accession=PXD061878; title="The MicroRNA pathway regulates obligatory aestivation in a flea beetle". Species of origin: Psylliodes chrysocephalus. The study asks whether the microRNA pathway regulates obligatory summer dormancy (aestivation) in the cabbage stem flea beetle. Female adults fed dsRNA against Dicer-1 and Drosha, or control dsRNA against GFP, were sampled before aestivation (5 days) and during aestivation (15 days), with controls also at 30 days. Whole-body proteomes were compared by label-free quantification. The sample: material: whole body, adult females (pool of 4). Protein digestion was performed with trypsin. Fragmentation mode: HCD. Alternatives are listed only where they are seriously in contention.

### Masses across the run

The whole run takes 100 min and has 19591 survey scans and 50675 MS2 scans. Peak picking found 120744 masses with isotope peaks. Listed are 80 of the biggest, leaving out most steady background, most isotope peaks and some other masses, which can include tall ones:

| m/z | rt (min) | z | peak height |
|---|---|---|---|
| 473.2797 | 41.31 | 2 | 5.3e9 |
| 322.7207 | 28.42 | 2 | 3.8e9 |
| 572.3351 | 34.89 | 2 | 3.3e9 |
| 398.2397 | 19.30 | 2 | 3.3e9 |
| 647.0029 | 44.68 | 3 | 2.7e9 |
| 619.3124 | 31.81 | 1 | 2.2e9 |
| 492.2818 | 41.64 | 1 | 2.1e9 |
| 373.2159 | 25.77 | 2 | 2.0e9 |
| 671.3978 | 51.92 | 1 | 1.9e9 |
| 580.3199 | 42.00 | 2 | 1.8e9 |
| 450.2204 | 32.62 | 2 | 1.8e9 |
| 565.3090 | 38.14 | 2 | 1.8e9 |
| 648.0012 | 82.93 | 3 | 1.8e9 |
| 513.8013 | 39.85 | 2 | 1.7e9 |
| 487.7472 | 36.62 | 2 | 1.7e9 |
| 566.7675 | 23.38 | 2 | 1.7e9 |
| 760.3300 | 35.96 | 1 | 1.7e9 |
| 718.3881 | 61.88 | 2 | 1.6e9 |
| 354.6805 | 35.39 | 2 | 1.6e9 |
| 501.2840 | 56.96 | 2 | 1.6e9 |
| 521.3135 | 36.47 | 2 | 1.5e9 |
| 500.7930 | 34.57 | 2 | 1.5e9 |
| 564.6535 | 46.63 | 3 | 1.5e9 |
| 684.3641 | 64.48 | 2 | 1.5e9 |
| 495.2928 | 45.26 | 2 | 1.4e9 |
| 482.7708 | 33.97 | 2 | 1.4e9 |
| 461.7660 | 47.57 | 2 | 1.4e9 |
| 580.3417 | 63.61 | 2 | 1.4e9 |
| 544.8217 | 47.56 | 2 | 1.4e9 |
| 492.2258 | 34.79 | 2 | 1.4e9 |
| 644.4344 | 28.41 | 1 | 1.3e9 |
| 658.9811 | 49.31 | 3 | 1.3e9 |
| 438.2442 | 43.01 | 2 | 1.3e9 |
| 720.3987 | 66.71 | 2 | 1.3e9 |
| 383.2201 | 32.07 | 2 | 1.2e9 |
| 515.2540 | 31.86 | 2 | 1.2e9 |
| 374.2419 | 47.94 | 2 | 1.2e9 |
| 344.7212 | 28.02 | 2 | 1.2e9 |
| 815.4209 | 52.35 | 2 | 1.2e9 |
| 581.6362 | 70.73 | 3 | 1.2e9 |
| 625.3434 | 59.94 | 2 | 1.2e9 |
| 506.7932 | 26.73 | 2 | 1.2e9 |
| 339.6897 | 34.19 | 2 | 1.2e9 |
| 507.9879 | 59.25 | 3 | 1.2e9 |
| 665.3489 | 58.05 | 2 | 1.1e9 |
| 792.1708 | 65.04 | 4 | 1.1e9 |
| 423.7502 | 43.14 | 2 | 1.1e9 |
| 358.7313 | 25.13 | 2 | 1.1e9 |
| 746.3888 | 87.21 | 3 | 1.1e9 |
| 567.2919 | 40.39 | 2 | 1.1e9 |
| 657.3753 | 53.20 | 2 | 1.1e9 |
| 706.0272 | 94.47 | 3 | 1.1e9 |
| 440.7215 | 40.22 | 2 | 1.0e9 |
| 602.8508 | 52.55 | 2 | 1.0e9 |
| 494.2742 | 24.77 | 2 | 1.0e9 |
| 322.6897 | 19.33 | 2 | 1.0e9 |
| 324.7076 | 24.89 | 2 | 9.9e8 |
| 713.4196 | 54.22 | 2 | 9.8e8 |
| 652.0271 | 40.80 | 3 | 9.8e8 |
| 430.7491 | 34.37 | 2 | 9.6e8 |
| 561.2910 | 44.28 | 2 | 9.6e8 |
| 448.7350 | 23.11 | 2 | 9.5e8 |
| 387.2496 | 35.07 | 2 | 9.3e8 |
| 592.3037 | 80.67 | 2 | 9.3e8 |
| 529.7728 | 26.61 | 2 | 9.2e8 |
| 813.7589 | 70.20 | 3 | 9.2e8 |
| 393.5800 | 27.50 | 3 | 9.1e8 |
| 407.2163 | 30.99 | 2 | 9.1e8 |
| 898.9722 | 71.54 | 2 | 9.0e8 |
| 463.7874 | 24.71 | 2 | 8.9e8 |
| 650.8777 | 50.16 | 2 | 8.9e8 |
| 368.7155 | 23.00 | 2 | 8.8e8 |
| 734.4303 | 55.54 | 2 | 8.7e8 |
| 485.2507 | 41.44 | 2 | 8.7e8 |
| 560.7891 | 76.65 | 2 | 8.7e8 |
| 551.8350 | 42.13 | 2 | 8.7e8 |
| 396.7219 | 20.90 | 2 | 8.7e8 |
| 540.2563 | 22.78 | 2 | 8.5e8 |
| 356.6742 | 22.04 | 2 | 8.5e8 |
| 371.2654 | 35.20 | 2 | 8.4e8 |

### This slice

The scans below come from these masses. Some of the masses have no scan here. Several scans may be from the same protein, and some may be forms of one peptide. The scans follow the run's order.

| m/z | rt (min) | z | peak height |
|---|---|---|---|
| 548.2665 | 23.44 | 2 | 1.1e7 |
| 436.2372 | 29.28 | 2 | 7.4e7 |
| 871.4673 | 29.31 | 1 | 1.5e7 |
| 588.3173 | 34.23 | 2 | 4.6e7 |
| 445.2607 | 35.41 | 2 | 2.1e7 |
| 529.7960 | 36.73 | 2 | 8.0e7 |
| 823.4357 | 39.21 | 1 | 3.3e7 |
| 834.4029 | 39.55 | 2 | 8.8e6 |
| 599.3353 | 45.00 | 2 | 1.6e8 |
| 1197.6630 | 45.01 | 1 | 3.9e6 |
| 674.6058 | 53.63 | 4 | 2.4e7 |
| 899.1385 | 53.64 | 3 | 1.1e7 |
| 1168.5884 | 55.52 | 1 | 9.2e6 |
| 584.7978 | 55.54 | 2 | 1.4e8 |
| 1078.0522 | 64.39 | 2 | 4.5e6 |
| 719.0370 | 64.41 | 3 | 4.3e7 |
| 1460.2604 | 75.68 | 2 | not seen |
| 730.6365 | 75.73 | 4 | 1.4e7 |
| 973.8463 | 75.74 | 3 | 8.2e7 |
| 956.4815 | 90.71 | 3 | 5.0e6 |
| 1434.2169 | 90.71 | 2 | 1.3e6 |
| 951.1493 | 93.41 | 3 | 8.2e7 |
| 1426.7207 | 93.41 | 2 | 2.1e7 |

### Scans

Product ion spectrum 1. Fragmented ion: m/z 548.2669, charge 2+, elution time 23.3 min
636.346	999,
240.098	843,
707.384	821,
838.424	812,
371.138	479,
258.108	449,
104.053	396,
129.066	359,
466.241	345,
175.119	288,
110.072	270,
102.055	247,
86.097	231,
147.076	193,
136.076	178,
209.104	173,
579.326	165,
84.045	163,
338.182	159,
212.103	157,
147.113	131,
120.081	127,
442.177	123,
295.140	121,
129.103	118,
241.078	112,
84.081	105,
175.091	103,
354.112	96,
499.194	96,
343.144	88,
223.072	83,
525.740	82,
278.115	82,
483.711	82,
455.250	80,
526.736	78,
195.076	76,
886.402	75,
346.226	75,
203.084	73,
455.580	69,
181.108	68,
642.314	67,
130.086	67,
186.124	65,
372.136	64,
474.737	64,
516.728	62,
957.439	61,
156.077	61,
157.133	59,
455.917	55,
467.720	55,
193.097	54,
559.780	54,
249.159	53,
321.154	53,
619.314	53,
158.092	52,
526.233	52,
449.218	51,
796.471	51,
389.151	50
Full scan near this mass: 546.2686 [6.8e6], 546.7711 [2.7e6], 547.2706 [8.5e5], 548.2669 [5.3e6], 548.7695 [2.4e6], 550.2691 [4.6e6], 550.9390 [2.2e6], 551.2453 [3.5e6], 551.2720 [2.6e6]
Top candidate: EQMAGIQYR, confident
Source protein: Vitellogenin (PSYICH_LOCUS4678, A0A9P0GB72)
Marked peaks: {"636.35": "y5", "240.10": "b2-H2O", "707.38": "y6", "838.42": "y7", "371.14": "b3-H2O", "258.11": "b2", "104.05": "Imm-M", "129.07": "AG internal", "466.24": "y3", "175.12": "y1", "102.06": "a1", "86.10": "Imm-L/I", "136.08": "Imm-Y", "579.33": "y4", "84.05": "Imm-E-H2O", "338.18": "y2", "442.18": "b4-H2O", "175.09": "MA-CO internal", "499.19": "b5-H2O", "203.08": "MA internal", "321.15": "y2-NH3", "619.31": "y5-NH3", "158.09": "y1-NH3", "449.22": "y3-NH3", "389.15": "b3"}

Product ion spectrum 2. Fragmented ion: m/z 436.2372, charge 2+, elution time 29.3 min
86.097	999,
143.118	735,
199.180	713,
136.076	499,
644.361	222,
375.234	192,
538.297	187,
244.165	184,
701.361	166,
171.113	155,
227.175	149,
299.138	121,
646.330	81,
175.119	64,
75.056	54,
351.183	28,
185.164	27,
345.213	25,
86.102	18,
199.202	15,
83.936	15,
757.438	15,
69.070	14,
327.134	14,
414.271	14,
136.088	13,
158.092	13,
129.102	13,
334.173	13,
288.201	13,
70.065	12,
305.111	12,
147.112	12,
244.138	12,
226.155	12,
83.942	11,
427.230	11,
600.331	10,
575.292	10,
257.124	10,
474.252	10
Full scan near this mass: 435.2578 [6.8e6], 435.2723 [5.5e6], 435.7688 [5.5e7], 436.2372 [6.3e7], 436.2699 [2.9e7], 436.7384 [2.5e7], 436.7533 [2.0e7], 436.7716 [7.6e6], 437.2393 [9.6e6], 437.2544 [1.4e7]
Top candidate: GIYYSLR, confident
Source protein: Vitellogenin (PSYICH_LOCUS4678, A0A9P0GB72)
Marked peaks: {"86.10": "Imm-L/I", "143.12": "a2", "136.08": "Imm-Y", "375.23": "y3", "538.30": "y4", "701.36": "y5", "171.11": "b2", "299.14": "YY-CO internal", "175.12": "y1", "351.18": "y5++", "327.13": "YY internal", "158.09": "y1-NH3", "334.17": "b3", "288.20": "y2", "427.23": "parent-H2O++"}

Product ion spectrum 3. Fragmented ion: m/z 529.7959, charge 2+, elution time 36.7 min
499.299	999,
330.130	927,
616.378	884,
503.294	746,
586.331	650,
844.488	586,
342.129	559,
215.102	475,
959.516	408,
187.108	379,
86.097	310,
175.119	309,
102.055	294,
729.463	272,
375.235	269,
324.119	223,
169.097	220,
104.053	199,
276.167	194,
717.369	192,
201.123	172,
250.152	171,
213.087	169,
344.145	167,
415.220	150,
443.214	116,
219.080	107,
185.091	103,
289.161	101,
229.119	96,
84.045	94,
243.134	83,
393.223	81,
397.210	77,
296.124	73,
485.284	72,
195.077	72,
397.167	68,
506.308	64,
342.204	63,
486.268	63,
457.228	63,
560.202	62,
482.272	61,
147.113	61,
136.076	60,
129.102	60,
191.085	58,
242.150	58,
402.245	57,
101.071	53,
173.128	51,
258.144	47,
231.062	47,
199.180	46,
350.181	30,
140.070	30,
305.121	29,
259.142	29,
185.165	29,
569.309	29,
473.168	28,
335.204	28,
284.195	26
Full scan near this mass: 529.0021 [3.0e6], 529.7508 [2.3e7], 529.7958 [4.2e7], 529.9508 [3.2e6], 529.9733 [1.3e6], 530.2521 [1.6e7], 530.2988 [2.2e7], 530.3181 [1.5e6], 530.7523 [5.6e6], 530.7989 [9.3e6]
Top candidate: VDDLLQVTR, confident
Source protein: Vitellogenin (PSYICH_LOCUS4678, A0A9P0GB72)
Marked peaks: {"330.13": "b3", "616.38": "y5", "503.29": "y4", "844.49": "y7", "215.10": "b2", "959.52": "y8", "187.11": "a2", "86.10": "Imm-L/I", "175.12": "y1", "729.46": "y6", "375.24": "y3", "276.17": "y2", "201.12": "VT internal", "344.15": "DDL internal", "415.22": "a4", "443.21": "b4", "229.12": "DL internal", "84.05": "Imm-Q-NH3", "485.28": "y4-H2O", "342.20": "DLL internal", "486.27": "y4-NH3", "457.23": "DDLL internal", "242.15": "LQ internal", "101.07": "Imm-Q", "173.13": "VT-CO internal", "231.06": "DD internal", "259.14": "y2-NH3"}

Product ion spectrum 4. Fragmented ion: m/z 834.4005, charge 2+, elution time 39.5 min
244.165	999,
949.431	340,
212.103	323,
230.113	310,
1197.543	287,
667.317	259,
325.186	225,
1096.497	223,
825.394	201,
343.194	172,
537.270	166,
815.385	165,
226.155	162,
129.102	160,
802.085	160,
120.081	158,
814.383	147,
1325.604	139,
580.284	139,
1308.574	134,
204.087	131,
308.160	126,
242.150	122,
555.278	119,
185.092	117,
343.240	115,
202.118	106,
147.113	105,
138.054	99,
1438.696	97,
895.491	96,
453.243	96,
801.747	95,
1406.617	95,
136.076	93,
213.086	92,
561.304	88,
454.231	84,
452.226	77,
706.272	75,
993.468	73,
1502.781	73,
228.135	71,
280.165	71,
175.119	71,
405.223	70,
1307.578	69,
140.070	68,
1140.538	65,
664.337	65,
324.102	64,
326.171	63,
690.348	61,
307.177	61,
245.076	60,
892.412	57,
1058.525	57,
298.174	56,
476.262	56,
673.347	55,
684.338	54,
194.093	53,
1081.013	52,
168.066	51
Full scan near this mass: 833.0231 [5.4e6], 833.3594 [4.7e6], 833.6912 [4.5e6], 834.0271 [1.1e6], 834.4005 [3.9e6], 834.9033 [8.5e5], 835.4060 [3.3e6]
Top candidate: QTIQTFGSDESMVPK, confident
Source protein: Vitellogenin (PSYICH_LOCUS4678, A0A9P0GB72)
Marked peaks: {"244.17": "y2", "949.43": "y9", "212.10": "b2-H2O", "230.11": "b2", "1197.54": "y11", "325.19": "b3-H2O", "1096.50": "y10", "825.39": "parent-H2O++", "343.19": "b3", "226.16": "y2-H2O", "129.10": "y1-H2O", "120.08": "Imm-F", "1325.60": "y12", "1308.57": "y12-NH3", "242.15": "IQ internal", "555.28": "b5-NH3", "202.12": "a2", "147.11": "y1", "1438.70": "y13", "453.24": "b4-H2O", "1406.62": "b13-H2O", "213.09": "b2-NH3", "561.30": "y5", "454.23": "b4-NH3", "326.17": "b3-NH3", "690.35": "y6", "245.08": "DE internal", "892.41": "y8"}

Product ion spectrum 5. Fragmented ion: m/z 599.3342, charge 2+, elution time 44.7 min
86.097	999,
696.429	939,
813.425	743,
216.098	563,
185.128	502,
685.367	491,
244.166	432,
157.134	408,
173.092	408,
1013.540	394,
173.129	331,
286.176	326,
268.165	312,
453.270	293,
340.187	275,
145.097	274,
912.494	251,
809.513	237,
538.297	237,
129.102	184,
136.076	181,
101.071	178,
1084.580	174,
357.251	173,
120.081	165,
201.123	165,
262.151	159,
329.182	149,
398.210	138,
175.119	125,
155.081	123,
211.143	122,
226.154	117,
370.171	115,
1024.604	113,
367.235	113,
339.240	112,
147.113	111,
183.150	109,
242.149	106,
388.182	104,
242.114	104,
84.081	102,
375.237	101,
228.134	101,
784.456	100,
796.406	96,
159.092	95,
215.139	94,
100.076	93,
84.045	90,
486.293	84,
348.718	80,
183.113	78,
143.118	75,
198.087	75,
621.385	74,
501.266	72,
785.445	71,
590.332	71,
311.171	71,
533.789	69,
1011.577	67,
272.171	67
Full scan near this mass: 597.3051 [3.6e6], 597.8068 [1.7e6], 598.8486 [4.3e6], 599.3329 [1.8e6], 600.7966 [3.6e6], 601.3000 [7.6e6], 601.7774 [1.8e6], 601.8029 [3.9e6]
Top candidate: IATVQFYISR, confident
Source protein: Vitellogenin (PSYICH_LOCUS4678, A0A9P0GB72)
Marked peaks: {"86.10": "Imm-L/I", "813.43": "y6", "185.13": "b2", "685.37": "y5", "157.13": "a2", "1013.54": "y8", "173.13": "TV-CO internal", "286.18": "b3", "268.17": "b3-H2O", "912.49": "y7", "538.30": "y4", "136.08": "Imm-Y", "101.07": "Imm-Q", "1084.58": "y9", "120.08": "Imm-F", "201.12": "TV internal", "262.15": "y2", "329.18": "TVQ internal", "398.21": "y6-H2O++", "175.12": "y1", "367.24": "b4-H2O", "375.24": "y3", "228.13": "VQ internal", "796.41": "y6-NH3", "84.05": "Imm-Q-NH3", "183.11": "TV-H2O internal", "590.33": "parent-H2O++", "311.17": "TVQ-H2O internal", "533.79": "y9-H2O++"}
Likely co-fragmented peptide: ATSQLPIELPK, charge 2, m/z 598.85; its peaks: y1 147.11, b2 173.09, y2 244.17, y3 357.25, b4 388.18, y4 486.29, b5 501.27, y6 696.43, y7 809.51, y9 1024.60

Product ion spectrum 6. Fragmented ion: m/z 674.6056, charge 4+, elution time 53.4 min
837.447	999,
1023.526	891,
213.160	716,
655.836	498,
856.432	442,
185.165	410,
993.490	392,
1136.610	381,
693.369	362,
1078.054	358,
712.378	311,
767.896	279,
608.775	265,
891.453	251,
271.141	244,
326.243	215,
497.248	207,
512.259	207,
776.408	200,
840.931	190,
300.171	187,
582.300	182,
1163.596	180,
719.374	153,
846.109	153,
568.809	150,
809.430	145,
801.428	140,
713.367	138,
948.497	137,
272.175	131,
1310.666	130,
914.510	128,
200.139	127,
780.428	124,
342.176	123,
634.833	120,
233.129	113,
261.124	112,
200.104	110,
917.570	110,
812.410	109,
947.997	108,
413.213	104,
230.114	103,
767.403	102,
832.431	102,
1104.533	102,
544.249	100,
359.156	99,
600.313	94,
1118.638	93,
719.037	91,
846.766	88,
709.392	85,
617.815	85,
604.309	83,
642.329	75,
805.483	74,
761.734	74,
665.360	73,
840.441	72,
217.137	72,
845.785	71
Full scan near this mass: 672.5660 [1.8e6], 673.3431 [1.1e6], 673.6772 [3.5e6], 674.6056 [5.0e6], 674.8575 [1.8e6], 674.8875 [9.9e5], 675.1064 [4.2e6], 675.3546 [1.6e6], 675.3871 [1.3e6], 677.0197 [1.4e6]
Top candidate: AAQAAKPYLTEQLFGLHYGANYLR, confident
Source protein: Vitellogenin (PSYICH_LOCUS4678, A0A9P0GB72)
Marked peaks: {"655.84": "y11++", "856.43": "y7", "993.49": "y8", "693.37": "y6", "1078.05": "y18++", "712.38": "y12++", "767.90": "y13-NH3++", "891.45": "y15++", "271.14": "b3", "497.25": "y8++", "776.41": "y13++", "840.93": "y14++", "582.30": "y10++", "1163.60": "y10", "719.37": "y18+++ isotope", "801.43": "b8", "948.50": "y16++ isotope", "1310.67": "y11", "914.51": "b9", "342.18": "b4", "948.00": "y16++", "413.21": "b5", "359.16": "TEQ internal", "719.04": "y18+++", "761.73": "y19+++"}
Likely co-fragmented peptide: LVIWGANSYVVK, charge 2, m/z 674.88; its peaks: b2 213.16, b3 326.24, y6 709.39, y7 780.43, y8 837.45, y9 1023.53, y10 1136.61

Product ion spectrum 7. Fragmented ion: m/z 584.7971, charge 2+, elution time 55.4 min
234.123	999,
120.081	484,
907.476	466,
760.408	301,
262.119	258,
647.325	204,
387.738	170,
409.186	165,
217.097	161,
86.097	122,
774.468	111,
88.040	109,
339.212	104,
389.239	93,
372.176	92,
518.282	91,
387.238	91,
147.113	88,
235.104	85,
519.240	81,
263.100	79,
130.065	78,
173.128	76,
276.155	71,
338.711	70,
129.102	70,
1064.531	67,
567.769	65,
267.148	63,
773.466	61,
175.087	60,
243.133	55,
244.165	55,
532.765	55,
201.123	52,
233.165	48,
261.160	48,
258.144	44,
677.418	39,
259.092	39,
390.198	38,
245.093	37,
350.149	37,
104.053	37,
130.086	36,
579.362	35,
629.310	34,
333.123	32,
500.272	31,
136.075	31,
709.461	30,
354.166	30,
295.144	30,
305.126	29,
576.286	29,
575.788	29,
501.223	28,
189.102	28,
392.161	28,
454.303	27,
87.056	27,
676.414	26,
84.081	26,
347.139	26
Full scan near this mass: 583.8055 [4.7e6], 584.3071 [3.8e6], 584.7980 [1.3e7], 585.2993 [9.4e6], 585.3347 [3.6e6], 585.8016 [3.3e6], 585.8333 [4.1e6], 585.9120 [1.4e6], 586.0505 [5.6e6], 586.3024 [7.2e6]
Top candidate: NFFIEELEK, confident
Source protein: Vitellogenin (PSYICH_LOCUS4678, A0A9P0GB72)
Marked peaks: {"234.12": "a2", "120.08": "Imm-F", "907.48": "y7", "760.41": "y6", "262.12": "b2", "647.33": "y5", "409.19": "b3", "86.10": "Imm-L/I", "389.24": "y3", "372.18": "IEE internal", "518.28": "y4", "147.11": "y1", "276.16": "y2", "129.10": "y1-H2O", "267.15": "FF-CO internal", "243.13": "IE internal", "233.17": "FI-CO internal", "261.16": "FI internal", "258.14": "y2-H2O", "259.09": "EE internal", "245.09": "b2-NH3", "130.09": "y1-NH3", "629.31": "y5-H2O", "500.27": "y4-H2O", "354.17": "IEE-H2O internal", "295.14": "FF internal", "576.29": "parent-NH3++", "575.79": "parent-H2O++", "392.16": "b3-NH3", "87.06": "a1", "84.08": "Imm-K-NH3"}

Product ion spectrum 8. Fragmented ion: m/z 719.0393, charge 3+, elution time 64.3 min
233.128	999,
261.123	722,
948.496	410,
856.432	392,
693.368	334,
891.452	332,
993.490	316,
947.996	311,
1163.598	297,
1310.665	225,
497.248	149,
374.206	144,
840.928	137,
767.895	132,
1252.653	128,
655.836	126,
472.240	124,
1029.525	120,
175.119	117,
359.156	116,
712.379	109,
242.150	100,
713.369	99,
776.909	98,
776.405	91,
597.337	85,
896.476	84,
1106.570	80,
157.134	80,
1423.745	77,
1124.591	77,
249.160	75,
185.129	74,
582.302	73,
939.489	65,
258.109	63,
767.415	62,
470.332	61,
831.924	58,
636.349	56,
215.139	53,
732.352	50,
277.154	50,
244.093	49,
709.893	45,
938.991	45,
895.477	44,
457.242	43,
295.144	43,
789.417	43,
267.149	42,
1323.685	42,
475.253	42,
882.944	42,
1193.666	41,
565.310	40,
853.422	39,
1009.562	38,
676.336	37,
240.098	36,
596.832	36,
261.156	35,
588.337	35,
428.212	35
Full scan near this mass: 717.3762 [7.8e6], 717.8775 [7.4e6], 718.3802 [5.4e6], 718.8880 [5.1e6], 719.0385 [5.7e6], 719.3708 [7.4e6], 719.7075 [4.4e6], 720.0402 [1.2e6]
Compared with scan 6, this peptide measures about 540.30 Da lighter. Shared peaks include that scan's y10++, y11, y11++, y12++, y13++, y14++, y15++ and y16++. Moved by the same mass: scan 6's b8 to 261.12 (b2 here), b9 to 374.21 (b3 here).
Top candidate: PYLTEQLFGLHYGANYLR, confident
Source protein: Vitellogenin (PSYICH_LOCUS4678, A0A9P0GB72)
Marked peaks: {"233.13": "a2", "261.12": "b2", "948.50": "y16++ isotope", "856.43": "y7", "693.37": "y6", "891.45": "y15++", "993.49": "y8", "948.00": "y16++", "1163.60": "y10", "1310.67": "y11", "497.25": "y8++", "374.21": "b3", "840.93": "y14++", "767.90": "y13-NH3++", "655.84": "y11++", "472.24": "LTEQ internal", "1029.53": "y17++", "175.12": "y1", "359.16": "TEQ internal", "712.38": "y12++", "242.15": "QL internal", "713.37": "parent-NH3+++", "776.91": "y13++ isotope", "776.41": "y13++", "1106.57": "y9", "1423.75": "y12", "249.16": "YL-CO internal", "582.30": "y10++", "939.49": "y16-NH3++", "258.11": "EQ internal", "831.92": "y14-H2O++", "636.35": "y5", "215.14": "LT internal", "732.35": "b6", "277.15": "YL internal", "938.99": "y16-H2O++", "457.24": "b4-H2O", "475.25": "b4", "882.94": "y15-NH3++", "565.31": "y4", "676.34": "y6-NH3", "240.10": "EQ-H2O internal"}

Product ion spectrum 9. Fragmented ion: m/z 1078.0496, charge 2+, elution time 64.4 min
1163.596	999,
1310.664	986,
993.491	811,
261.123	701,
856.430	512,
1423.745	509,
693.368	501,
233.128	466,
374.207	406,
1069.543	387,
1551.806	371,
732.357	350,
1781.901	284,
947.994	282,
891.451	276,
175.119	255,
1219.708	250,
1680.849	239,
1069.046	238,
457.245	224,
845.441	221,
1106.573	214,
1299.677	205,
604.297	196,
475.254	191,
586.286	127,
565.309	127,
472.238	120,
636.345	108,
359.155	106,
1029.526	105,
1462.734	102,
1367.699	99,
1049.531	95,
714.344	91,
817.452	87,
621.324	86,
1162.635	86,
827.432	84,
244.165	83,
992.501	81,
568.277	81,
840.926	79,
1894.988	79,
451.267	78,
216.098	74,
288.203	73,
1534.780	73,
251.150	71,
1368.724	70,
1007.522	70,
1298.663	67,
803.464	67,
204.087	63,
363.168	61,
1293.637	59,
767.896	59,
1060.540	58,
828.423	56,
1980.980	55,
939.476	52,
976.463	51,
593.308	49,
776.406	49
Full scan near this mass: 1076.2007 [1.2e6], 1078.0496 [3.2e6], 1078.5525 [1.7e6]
The same neutral mass as scan 8, in a different charge state and at about the same time. The peaks in common include that scan's y10, y11, y12, y13++, y14++, y15++, y16++ and y17++.
Top candidate: PYLTEQLFGLHYGANYLR, confident
Source protein: Vitellogenin (PSYICH_LOCUS4678, A0A9P0GB72)
Marked peaks: {"1163.60": "y10", "1310.66": "y11", "993.49": "y8", "261.12": "b2", "856.43": "y7", "1423.75": "y12", "693.37": "y6", "233.13": "a2", "374.21": "b3", "1069.54": "parent-NH3++", "1551.81": "y13", "732.36": "b6", "1781.90": "y15", "947.99": "y16++", "891.45": "y15++", "175.12": "y1", "1680.85": "y14", "1069.05": "parent-H2O++", "457.25": "b4-H2O", "845.44": "b7", "1106.57": "y9", "1299.68": "b11", "604.30": "b5", "475.25": "b4", "586.29": "b5-H2O", "565.31": "y4", "472.24": "LTEQ internal", "636.35": "y5", "359.16": "TEQ internal", "1029.53": "y17++", "1462.73": "b12", "1049.53": "b9", "714.34": "b6-H2O", "827.43": "b7-H2O", "992.50": "b8", "840.93": "y14++", "1894.99": "y16", "451.27": "y3", "288.20": "y2", "1534.78": "y13-NH3", "251.15": "LH internal", "1293.64": "y11-NH3", "767.90": "y13-NH3++", "1980.98": "b17", "939.48": "y16-NH3++", "976.46": "y8-NH3", "776.41": "y13++"}

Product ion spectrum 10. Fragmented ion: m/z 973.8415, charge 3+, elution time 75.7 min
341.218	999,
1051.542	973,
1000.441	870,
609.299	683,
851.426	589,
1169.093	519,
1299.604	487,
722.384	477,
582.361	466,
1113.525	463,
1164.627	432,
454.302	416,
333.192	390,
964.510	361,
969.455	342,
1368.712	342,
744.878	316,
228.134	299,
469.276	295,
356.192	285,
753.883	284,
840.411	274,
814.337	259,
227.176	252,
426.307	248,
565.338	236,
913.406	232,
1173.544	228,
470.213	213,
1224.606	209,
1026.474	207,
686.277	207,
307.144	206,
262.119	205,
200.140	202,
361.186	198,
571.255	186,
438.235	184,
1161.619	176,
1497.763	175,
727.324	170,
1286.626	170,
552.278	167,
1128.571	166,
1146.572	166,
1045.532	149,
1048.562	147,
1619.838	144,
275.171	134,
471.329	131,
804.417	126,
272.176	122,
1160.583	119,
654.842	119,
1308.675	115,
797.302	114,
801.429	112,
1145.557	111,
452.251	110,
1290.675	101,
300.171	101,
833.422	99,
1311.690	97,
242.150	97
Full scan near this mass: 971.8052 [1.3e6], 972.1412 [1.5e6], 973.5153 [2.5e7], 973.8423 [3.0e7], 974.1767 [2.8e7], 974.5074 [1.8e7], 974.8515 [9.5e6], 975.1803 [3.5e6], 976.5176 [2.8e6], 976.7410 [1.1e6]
Top candidate: LLNLQPEDKEQLEGFLSIELGNYQK via the M+1 peak, confident
Source protein: Vitellogenin (PSYICH_LOCUS4678, A0A9P0GB72)
Marked peaks: {"341.22": "b3", "1051.54": "y9", "609.30": "y5", "851.43": "y7", "1169.09": "y20++", "722.38": "y6", "582.36": "b5", "1164.63": "y10", "454.30": "b4", "964.51": "y8", "1368.71": "y12", "228.13": "LN internal", "469.28": "LNLQ internal", "356.19": "NLQ internal", "227.18": "b2", "426.31": "a4", "565.34": "b5-NH3", "1224.61": "y21-NH3++", "200.14": "LN-CO internal", "438.24": "y3", "1497.76": "y13", "727.32": "PEDKEQ internal", "552.28": "y4", "275.17": "y2", "804.42": "b14++", "654.84": "b11++", "1308.68": "b11", "1290.68": "b11-H2O", "833.42": "y7-H2O", "1311.69": "y11", "242.15": "LQ internal"}

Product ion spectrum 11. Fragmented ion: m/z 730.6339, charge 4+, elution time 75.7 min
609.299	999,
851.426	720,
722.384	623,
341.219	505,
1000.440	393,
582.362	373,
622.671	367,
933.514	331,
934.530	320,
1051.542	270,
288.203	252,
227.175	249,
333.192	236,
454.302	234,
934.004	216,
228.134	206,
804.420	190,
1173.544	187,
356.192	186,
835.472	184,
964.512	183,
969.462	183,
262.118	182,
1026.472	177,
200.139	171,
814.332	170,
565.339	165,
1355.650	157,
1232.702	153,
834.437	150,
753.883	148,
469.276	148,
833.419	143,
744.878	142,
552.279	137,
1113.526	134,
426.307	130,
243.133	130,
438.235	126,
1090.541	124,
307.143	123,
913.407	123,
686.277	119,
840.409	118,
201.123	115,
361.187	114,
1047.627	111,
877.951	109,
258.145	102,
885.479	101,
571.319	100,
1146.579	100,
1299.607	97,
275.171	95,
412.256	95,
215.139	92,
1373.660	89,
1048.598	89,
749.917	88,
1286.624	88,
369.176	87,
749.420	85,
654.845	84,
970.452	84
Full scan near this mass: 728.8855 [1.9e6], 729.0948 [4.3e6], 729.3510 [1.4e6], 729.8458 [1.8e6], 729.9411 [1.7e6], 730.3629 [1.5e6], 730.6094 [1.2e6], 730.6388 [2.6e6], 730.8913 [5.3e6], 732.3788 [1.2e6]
Top candidate: LLNLQPEDKEQLEGFLSIELGNYQK via the M+1 peak, confident
Source protein: Vitellogenin (PSYICH_LOCUS4678, A0A9P0GB72)
Marked peaks: {"609.30": "y5", "851.43": "y7", "722.38": "y6", "341.22": "b3", "582.36": "b5", "1051.54": "y9", "227.18": "b2", "454.30": "b4", "228.13": "LN internal", "804.42": "b14++", "356.19": "NLQ internal", "964.51": "y8", "200.14": "LN-CO internal", "565.34": "b5-NH3", "469.28": "LNLQ internal", "833.42": "y7-H2O", "552.28": "y4", "426.31": "a4", "243.13": "LE internal", "438.24": "y3", "201.12": "LS internal", "877.95": "b15++", "258.15": "y2-NH3", "275.17": "y2", "215.14": "LE-CO internal", "654.85": "b11++"}

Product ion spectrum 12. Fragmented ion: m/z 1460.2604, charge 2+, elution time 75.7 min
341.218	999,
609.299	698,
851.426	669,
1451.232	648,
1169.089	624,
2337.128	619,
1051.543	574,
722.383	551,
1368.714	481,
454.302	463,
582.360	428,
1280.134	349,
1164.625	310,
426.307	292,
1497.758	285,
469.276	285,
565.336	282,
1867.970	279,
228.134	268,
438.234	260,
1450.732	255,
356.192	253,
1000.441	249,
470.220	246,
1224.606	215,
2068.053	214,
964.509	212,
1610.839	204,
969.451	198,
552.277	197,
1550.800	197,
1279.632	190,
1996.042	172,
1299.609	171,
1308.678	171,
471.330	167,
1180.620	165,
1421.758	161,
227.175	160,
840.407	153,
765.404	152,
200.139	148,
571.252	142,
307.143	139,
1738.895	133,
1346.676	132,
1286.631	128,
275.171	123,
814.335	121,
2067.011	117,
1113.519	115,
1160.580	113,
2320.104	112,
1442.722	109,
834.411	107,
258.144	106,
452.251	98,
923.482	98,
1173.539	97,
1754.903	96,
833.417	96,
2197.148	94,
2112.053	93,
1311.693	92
Top candidate: LLNLQPEDKEQLEGFLSIELGNYQK via the M+1 peak, confident
Source protein: Vitellogenin (PSYICH_LOCUS4678, A0A9P0GB72)
Marked peaks: {"341.22": "b3", "609.30": "y5", "851.43": "y7", "1169.09": "y20++", "1051.54": "y9", "722.38": "y6", "1368.71": "y12", "454.30": "b4", "582.36": "b5", "1164.63": "y10", "426.31": "a4", "1497.76": "y13", "469.28": "LNLQ internal", "565.34": "b5-NH3", "1867.97": "b16", "228.13": "LN internal", "438.23": "y3", "356.19": "NLQ internal", "1224.61": "y21-NH3++", "964.51": "y8", "1610.84": "y14", "552.28": "y4", "1550.80": "b13", "1996.04": "y17", "1308.68": "b11", "1180.62": "b10", "1421.76": "b12", "227.18": "b2", "200.14": "LN-CO internal", "1738.90": "y15", "1346.68": "y23++", "275.17": "y2", "1160.58": "y20-NH3++", "258.14": "y2-NH3", "923.48": "b8", "1754.90": "b15", "833.42": "y7-H2O", "2197.15": "b19", "1311.69": "y11"}

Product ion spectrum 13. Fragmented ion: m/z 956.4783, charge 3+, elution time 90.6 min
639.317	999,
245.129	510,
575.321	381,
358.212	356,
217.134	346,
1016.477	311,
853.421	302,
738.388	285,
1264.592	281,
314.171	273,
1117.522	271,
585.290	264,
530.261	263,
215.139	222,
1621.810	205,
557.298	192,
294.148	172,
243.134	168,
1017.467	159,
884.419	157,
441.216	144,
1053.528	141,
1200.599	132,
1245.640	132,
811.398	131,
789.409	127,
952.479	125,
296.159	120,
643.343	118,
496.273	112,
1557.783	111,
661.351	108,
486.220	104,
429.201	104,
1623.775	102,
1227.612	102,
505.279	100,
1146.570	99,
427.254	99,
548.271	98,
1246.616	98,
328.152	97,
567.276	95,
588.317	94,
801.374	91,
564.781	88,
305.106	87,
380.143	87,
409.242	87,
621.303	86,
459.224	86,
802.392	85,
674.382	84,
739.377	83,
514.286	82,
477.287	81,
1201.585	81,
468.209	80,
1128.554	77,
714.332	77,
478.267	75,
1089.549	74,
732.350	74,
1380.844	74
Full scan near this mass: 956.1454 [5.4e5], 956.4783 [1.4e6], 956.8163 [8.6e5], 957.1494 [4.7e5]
Top candidate: EIALSFPTETGVPFLFTYDVPTFM[Oxidation]K via the M+1 peak, confident
Source protein: Vitellogenin (PSYICH_LOCUS4678, A0A9P0GB72)
Marked peaks: {"639.32": "y5", "245.13": "FP internal", "575.32": "y5-CH4SO", "358.21": "PFL internal", "217.13": "FP-CO internal", "1016.48": "y8", "853.42": "y7", "738.39": "y6", "1264.59": "y10", "314.17": "b3", "1117.52": "y9", "585.29": "PTETGV internal", "215.14": "a2", "1621.81": "y13", "294.15": "y2", "243.13": "b2", "441.22": "y3", "1053.53": "y9-CH4SO", "1200.60": "y10-CH4SO", "1245.64": "b12", "811.40": "y13++", "789.41": "y7-CH4SO", "952.48": "y8-CH4SO", "296.16": "b3-H2O", "643.34": "b6-H2O", "496.27": "b5-H2O", "661.35": "b6", "486.22": "PTETG internal", "429.20": "PTET internal", "1227.61": "b12-H2O", "505.28": "PFLF internal", "1146.57": "b11", "427.25": "b4", "328.15": "PTE internal", "380.14": "TYD internal", "409.24": "b4-H2O", "621.30": "y5-H2O", "802.39": "y13-H2O++", "674.38": "y6-CH4SO", "514.29": "b5", "1128.55": "b11-H2O", "478.27": "y4-CH4SO", "1089.55": "b10"}

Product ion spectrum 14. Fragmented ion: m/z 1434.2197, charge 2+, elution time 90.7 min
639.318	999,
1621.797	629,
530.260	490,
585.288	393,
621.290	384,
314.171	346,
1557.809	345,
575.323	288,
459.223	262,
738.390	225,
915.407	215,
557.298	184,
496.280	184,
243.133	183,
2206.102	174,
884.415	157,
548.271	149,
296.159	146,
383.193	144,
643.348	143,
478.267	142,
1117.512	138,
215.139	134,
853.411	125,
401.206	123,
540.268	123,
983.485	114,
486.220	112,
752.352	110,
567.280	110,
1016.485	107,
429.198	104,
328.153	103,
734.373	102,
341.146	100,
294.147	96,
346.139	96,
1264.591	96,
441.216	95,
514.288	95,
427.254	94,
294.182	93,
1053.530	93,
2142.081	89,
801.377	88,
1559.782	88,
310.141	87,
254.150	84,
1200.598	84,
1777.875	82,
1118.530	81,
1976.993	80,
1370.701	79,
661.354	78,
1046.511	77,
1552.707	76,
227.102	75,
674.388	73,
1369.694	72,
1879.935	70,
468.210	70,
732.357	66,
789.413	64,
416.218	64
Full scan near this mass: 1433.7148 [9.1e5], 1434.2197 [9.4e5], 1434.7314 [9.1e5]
Top candidate: EIALSFPTETGVPFLFTYDVPTFM[Oxidation]K via the M+1 peak, confident
Source protein: Vitellogenin (PSYICH_LOCUS4678, A0A9P0GB72)
Marked peaks: {"639.32": "y5", "1621.80": "y13", "585.29": "PTETGV internal", "314.17": "b3", "738.39": "y6", "496.28": "b5-H2O", "243.13": "b2", "2206.10": "y19", "296.16": "b3-H2O", "643.35": "b6-H2O", "478.27": "y4-CH4SO", "1117.51": "y9", "215.14": "a2", "853.41": "y7", "486.22": "PTETG internal", "1016.49": "y8", "429.20": "PTET internal", "294.15": "y2", "1264.59": "y10", "441.22": "y3", "514.29": "b5", "427.25": "b4", "1053.53": "y9-CH4SO", "2142.08": "y19-CH4SO", "254.15": "GVP internal", "1200.60": "y10-CH4SO", "1777.88": "y15", "661.35": "b6", "1046.51": "y18-NH3++", "674.39": "y6-CH4SO", "789.41": "y7-CH4SO"}

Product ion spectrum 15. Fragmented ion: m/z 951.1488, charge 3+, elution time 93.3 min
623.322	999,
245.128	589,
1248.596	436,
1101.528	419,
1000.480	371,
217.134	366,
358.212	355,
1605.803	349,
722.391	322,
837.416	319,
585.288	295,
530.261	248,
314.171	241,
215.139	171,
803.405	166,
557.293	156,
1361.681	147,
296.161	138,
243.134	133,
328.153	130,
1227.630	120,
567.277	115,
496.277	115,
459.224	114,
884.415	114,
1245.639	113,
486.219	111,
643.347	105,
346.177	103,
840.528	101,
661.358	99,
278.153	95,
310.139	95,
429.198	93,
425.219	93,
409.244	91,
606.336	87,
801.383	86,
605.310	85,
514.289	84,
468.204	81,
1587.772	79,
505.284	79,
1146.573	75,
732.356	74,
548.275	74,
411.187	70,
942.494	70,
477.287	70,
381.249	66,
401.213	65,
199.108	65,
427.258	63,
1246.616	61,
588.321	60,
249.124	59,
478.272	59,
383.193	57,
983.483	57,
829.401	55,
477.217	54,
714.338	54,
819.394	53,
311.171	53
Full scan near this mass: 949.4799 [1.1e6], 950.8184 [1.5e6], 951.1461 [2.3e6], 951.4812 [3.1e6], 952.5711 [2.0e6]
Top candidate: EIALSFPTETGVPFLFTYDVPTFMK via the M+1 peak, confident
Source protein: Vitellogenin (PSYICH_LOCUS4678, A0A9P0GB72)
Marked peaks: {"623.32": "y5", "245.13": "FP internal", "1248.60": "y10", "1101.53": "y9", "1000.48": "y8", "217.13": "FP-CO internal", "358.21": "PFL internal", "1605.80": "y13", "722.39": "y6", "837.42": "y7", "585.29": "PTETGV internal", "314.17": "b3", "215.14": "a2", "803.41": "y13++", "1361.68": "y11", "296.16": "b3-H2O", "243.13": "b2", "328.15": "PTE internal", "1227.63": "b12-H2O", "496.28": "b5-H2O", "1245.64": "b12", "486.22": "PTETG internal", "643.35": "b6-H2O", "346.18": "FPT internal", "661.36": "b6", "278.15": "y2", "310.14": "PTE-H2O internal", "429.20": "PTET internal", "425.22": "y3", "409.24": "b4-H2O", "605.31": "y5-H2O", "514.29": "b5", "505.28": "PFLF internal", "1146.57": "b11", "199.11": "PT internal", "427.26": "b4", "249.12": "FT internal", "477.22": "PTFM internal"}

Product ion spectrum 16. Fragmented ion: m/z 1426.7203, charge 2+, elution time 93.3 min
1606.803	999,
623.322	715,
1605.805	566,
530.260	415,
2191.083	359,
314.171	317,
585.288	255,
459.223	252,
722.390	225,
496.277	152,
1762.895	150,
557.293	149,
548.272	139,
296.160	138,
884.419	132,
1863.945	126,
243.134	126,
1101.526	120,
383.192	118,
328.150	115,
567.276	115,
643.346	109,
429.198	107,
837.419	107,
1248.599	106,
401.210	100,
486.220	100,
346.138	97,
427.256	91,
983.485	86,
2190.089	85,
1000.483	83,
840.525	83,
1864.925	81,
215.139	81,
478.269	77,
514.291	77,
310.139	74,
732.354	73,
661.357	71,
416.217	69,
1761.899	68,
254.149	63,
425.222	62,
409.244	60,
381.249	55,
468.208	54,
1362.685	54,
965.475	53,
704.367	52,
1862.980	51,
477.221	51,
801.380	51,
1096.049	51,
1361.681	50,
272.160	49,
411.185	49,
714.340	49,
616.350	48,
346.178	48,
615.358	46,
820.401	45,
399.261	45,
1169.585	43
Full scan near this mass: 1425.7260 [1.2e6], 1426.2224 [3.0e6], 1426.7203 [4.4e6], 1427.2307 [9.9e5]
Top candidate: EIALSFPTETGVPFLFTYDVPTFMK via the M+2 peak, confident
Source protein: Vitellogenin (PSYICH_LOCUS4678, A0A9P0GB72)
Marked peaks: {"1606.80": "y13 isotope", "623.32": "y5", "1605.81": "y13", "2191.08": "y19 isotope", "314.17": "b3", "585.29": "PTETGV internal", "722.39": "y6", "496.28": "b5-H2O", "1762.90": "y15 isotope", "296.16": "b3-H2O", "243.13": "b2", "1101.53": "y9", "328.15": "PTE internal", "643.35": "b6-H2O", "429.20": "PTET internal", "837.42": "y7", "1248.60": "y10", "486.22": "PTETG internal", "427.26": "b4", "2190.09": "y19", "1000.48": "y8", "215.14": "a2", "514.29": "b5", "310.14": "PTE-H2O internal", "661.36": "b6", "1761.90": "y15", "254.15": "GVP internal", "425.22": "y3", "409.24": "b4-H2O", "1362.69": "y11 isotope", "477.22": "PTFM internal", "1361.68": "y11", "272.16": "ALS internal", "346.18": "FPT internal", "399.26": "a4"}

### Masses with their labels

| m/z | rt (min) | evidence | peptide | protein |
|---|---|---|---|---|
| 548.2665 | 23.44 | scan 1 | EQMAGIQYR | Vitellogenin (A0A9P0GB72) |
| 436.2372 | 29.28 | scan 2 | GIYYSLR | Vitellogenin (A0A9P0GB72) |
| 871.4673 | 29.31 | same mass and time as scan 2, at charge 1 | GIYYSLR | Vitellogenin (A0A9P0GB72) |
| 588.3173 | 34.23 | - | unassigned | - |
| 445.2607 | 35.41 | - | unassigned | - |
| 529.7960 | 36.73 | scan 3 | VDDLLQVTR | Vitellogenin (A0A9P0GB72) |
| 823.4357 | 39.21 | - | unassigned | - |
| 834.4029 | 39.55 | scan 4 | QTIQTFGSDESMVPK | Vitellogenin (A0A9P0GB72) |
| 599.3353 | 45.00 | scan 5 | IATVQFYISR | Vitellogenin (A0A9P0GB72) |
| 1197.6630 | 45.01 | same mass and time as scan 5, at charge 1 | IATVQFYISR | Vitellogenin (A0A9P0GB72) |
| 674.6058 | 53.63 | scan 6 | AAQAAKPYLTEQLFGLHYGANYLR | Vitellogenin (A0A9P0GB72) |
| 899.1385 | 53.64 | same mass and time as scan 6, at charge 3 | AAQAAKPYLTEQLFGLHYGANYLR | Vitellogenin (A0A9P0GB72) |
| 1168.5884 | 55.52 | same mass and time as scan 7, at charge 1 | NFFIEELEK | Vitellogenin (A0A9P0GB72) |
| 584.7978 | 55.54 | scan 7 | NFFIEELEK | Vitellogenin (A0A9P0GB72) |
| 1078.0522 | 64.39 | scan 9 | PYLTEQLFGLHYGANYLR | Vitellogenin (A0A9P0GB72) |
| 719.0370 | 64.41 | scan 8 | PYLTEQLFGLHYGANYLR | Vitellogenin (A0A9P0GB72) |
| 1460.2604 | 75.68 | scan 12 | LLNLQPEDKEQLEGFLSIELGNYQK via the M+1 peak | Vitellogenin (A0A9P0GB72) |
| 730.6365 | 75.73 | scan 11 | LLNLQPEDKEQLEGFLSIELGNYQK via the M+1 peak | Vitellogenin (A0A9P0GB72) |
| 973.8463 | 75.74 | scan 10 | LLNLQPEDKEQLEGFLSIELGNYQK via the M+1 peak | Vitellogenin (A0A9P0GB72) |
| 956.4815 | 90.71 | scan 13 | EIALSFPTETGVPFLFTYDVPTFM[Oxidation]K via the M+1 peak | Vitellogenin (A0A9P0GB72) |
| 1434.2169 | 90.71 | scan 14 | EIALSFPTETGVPFLFTYDVPTFM[Oxidation]K via the M+1 peak | Vitellogenin (A0A9P0GB72) |
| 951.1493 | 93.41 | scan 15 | EIALSFPTETGVPFLFTYDVPTFMK via the M+1 peak | Vitellogenin (A0A9P0GB72) |
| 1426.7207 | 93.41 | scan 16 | EIALSFPTETGVPFLFTYDVPTFMK via the M+2 peak | Vitellogenin (A0A9P0GB72) |

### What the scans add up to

- Scans 1, 2, 3, 4, 5, 6, 7, 8, 9, 10, 11, 12, 13, 14, 15 and 16: 10 peptides of Vitellogenin (PSYICH_LOCUS4678, A0A9P0GB72). These scans cover residues 748-780, 784-833, 866-890 and 928-952 of its 1793 residues.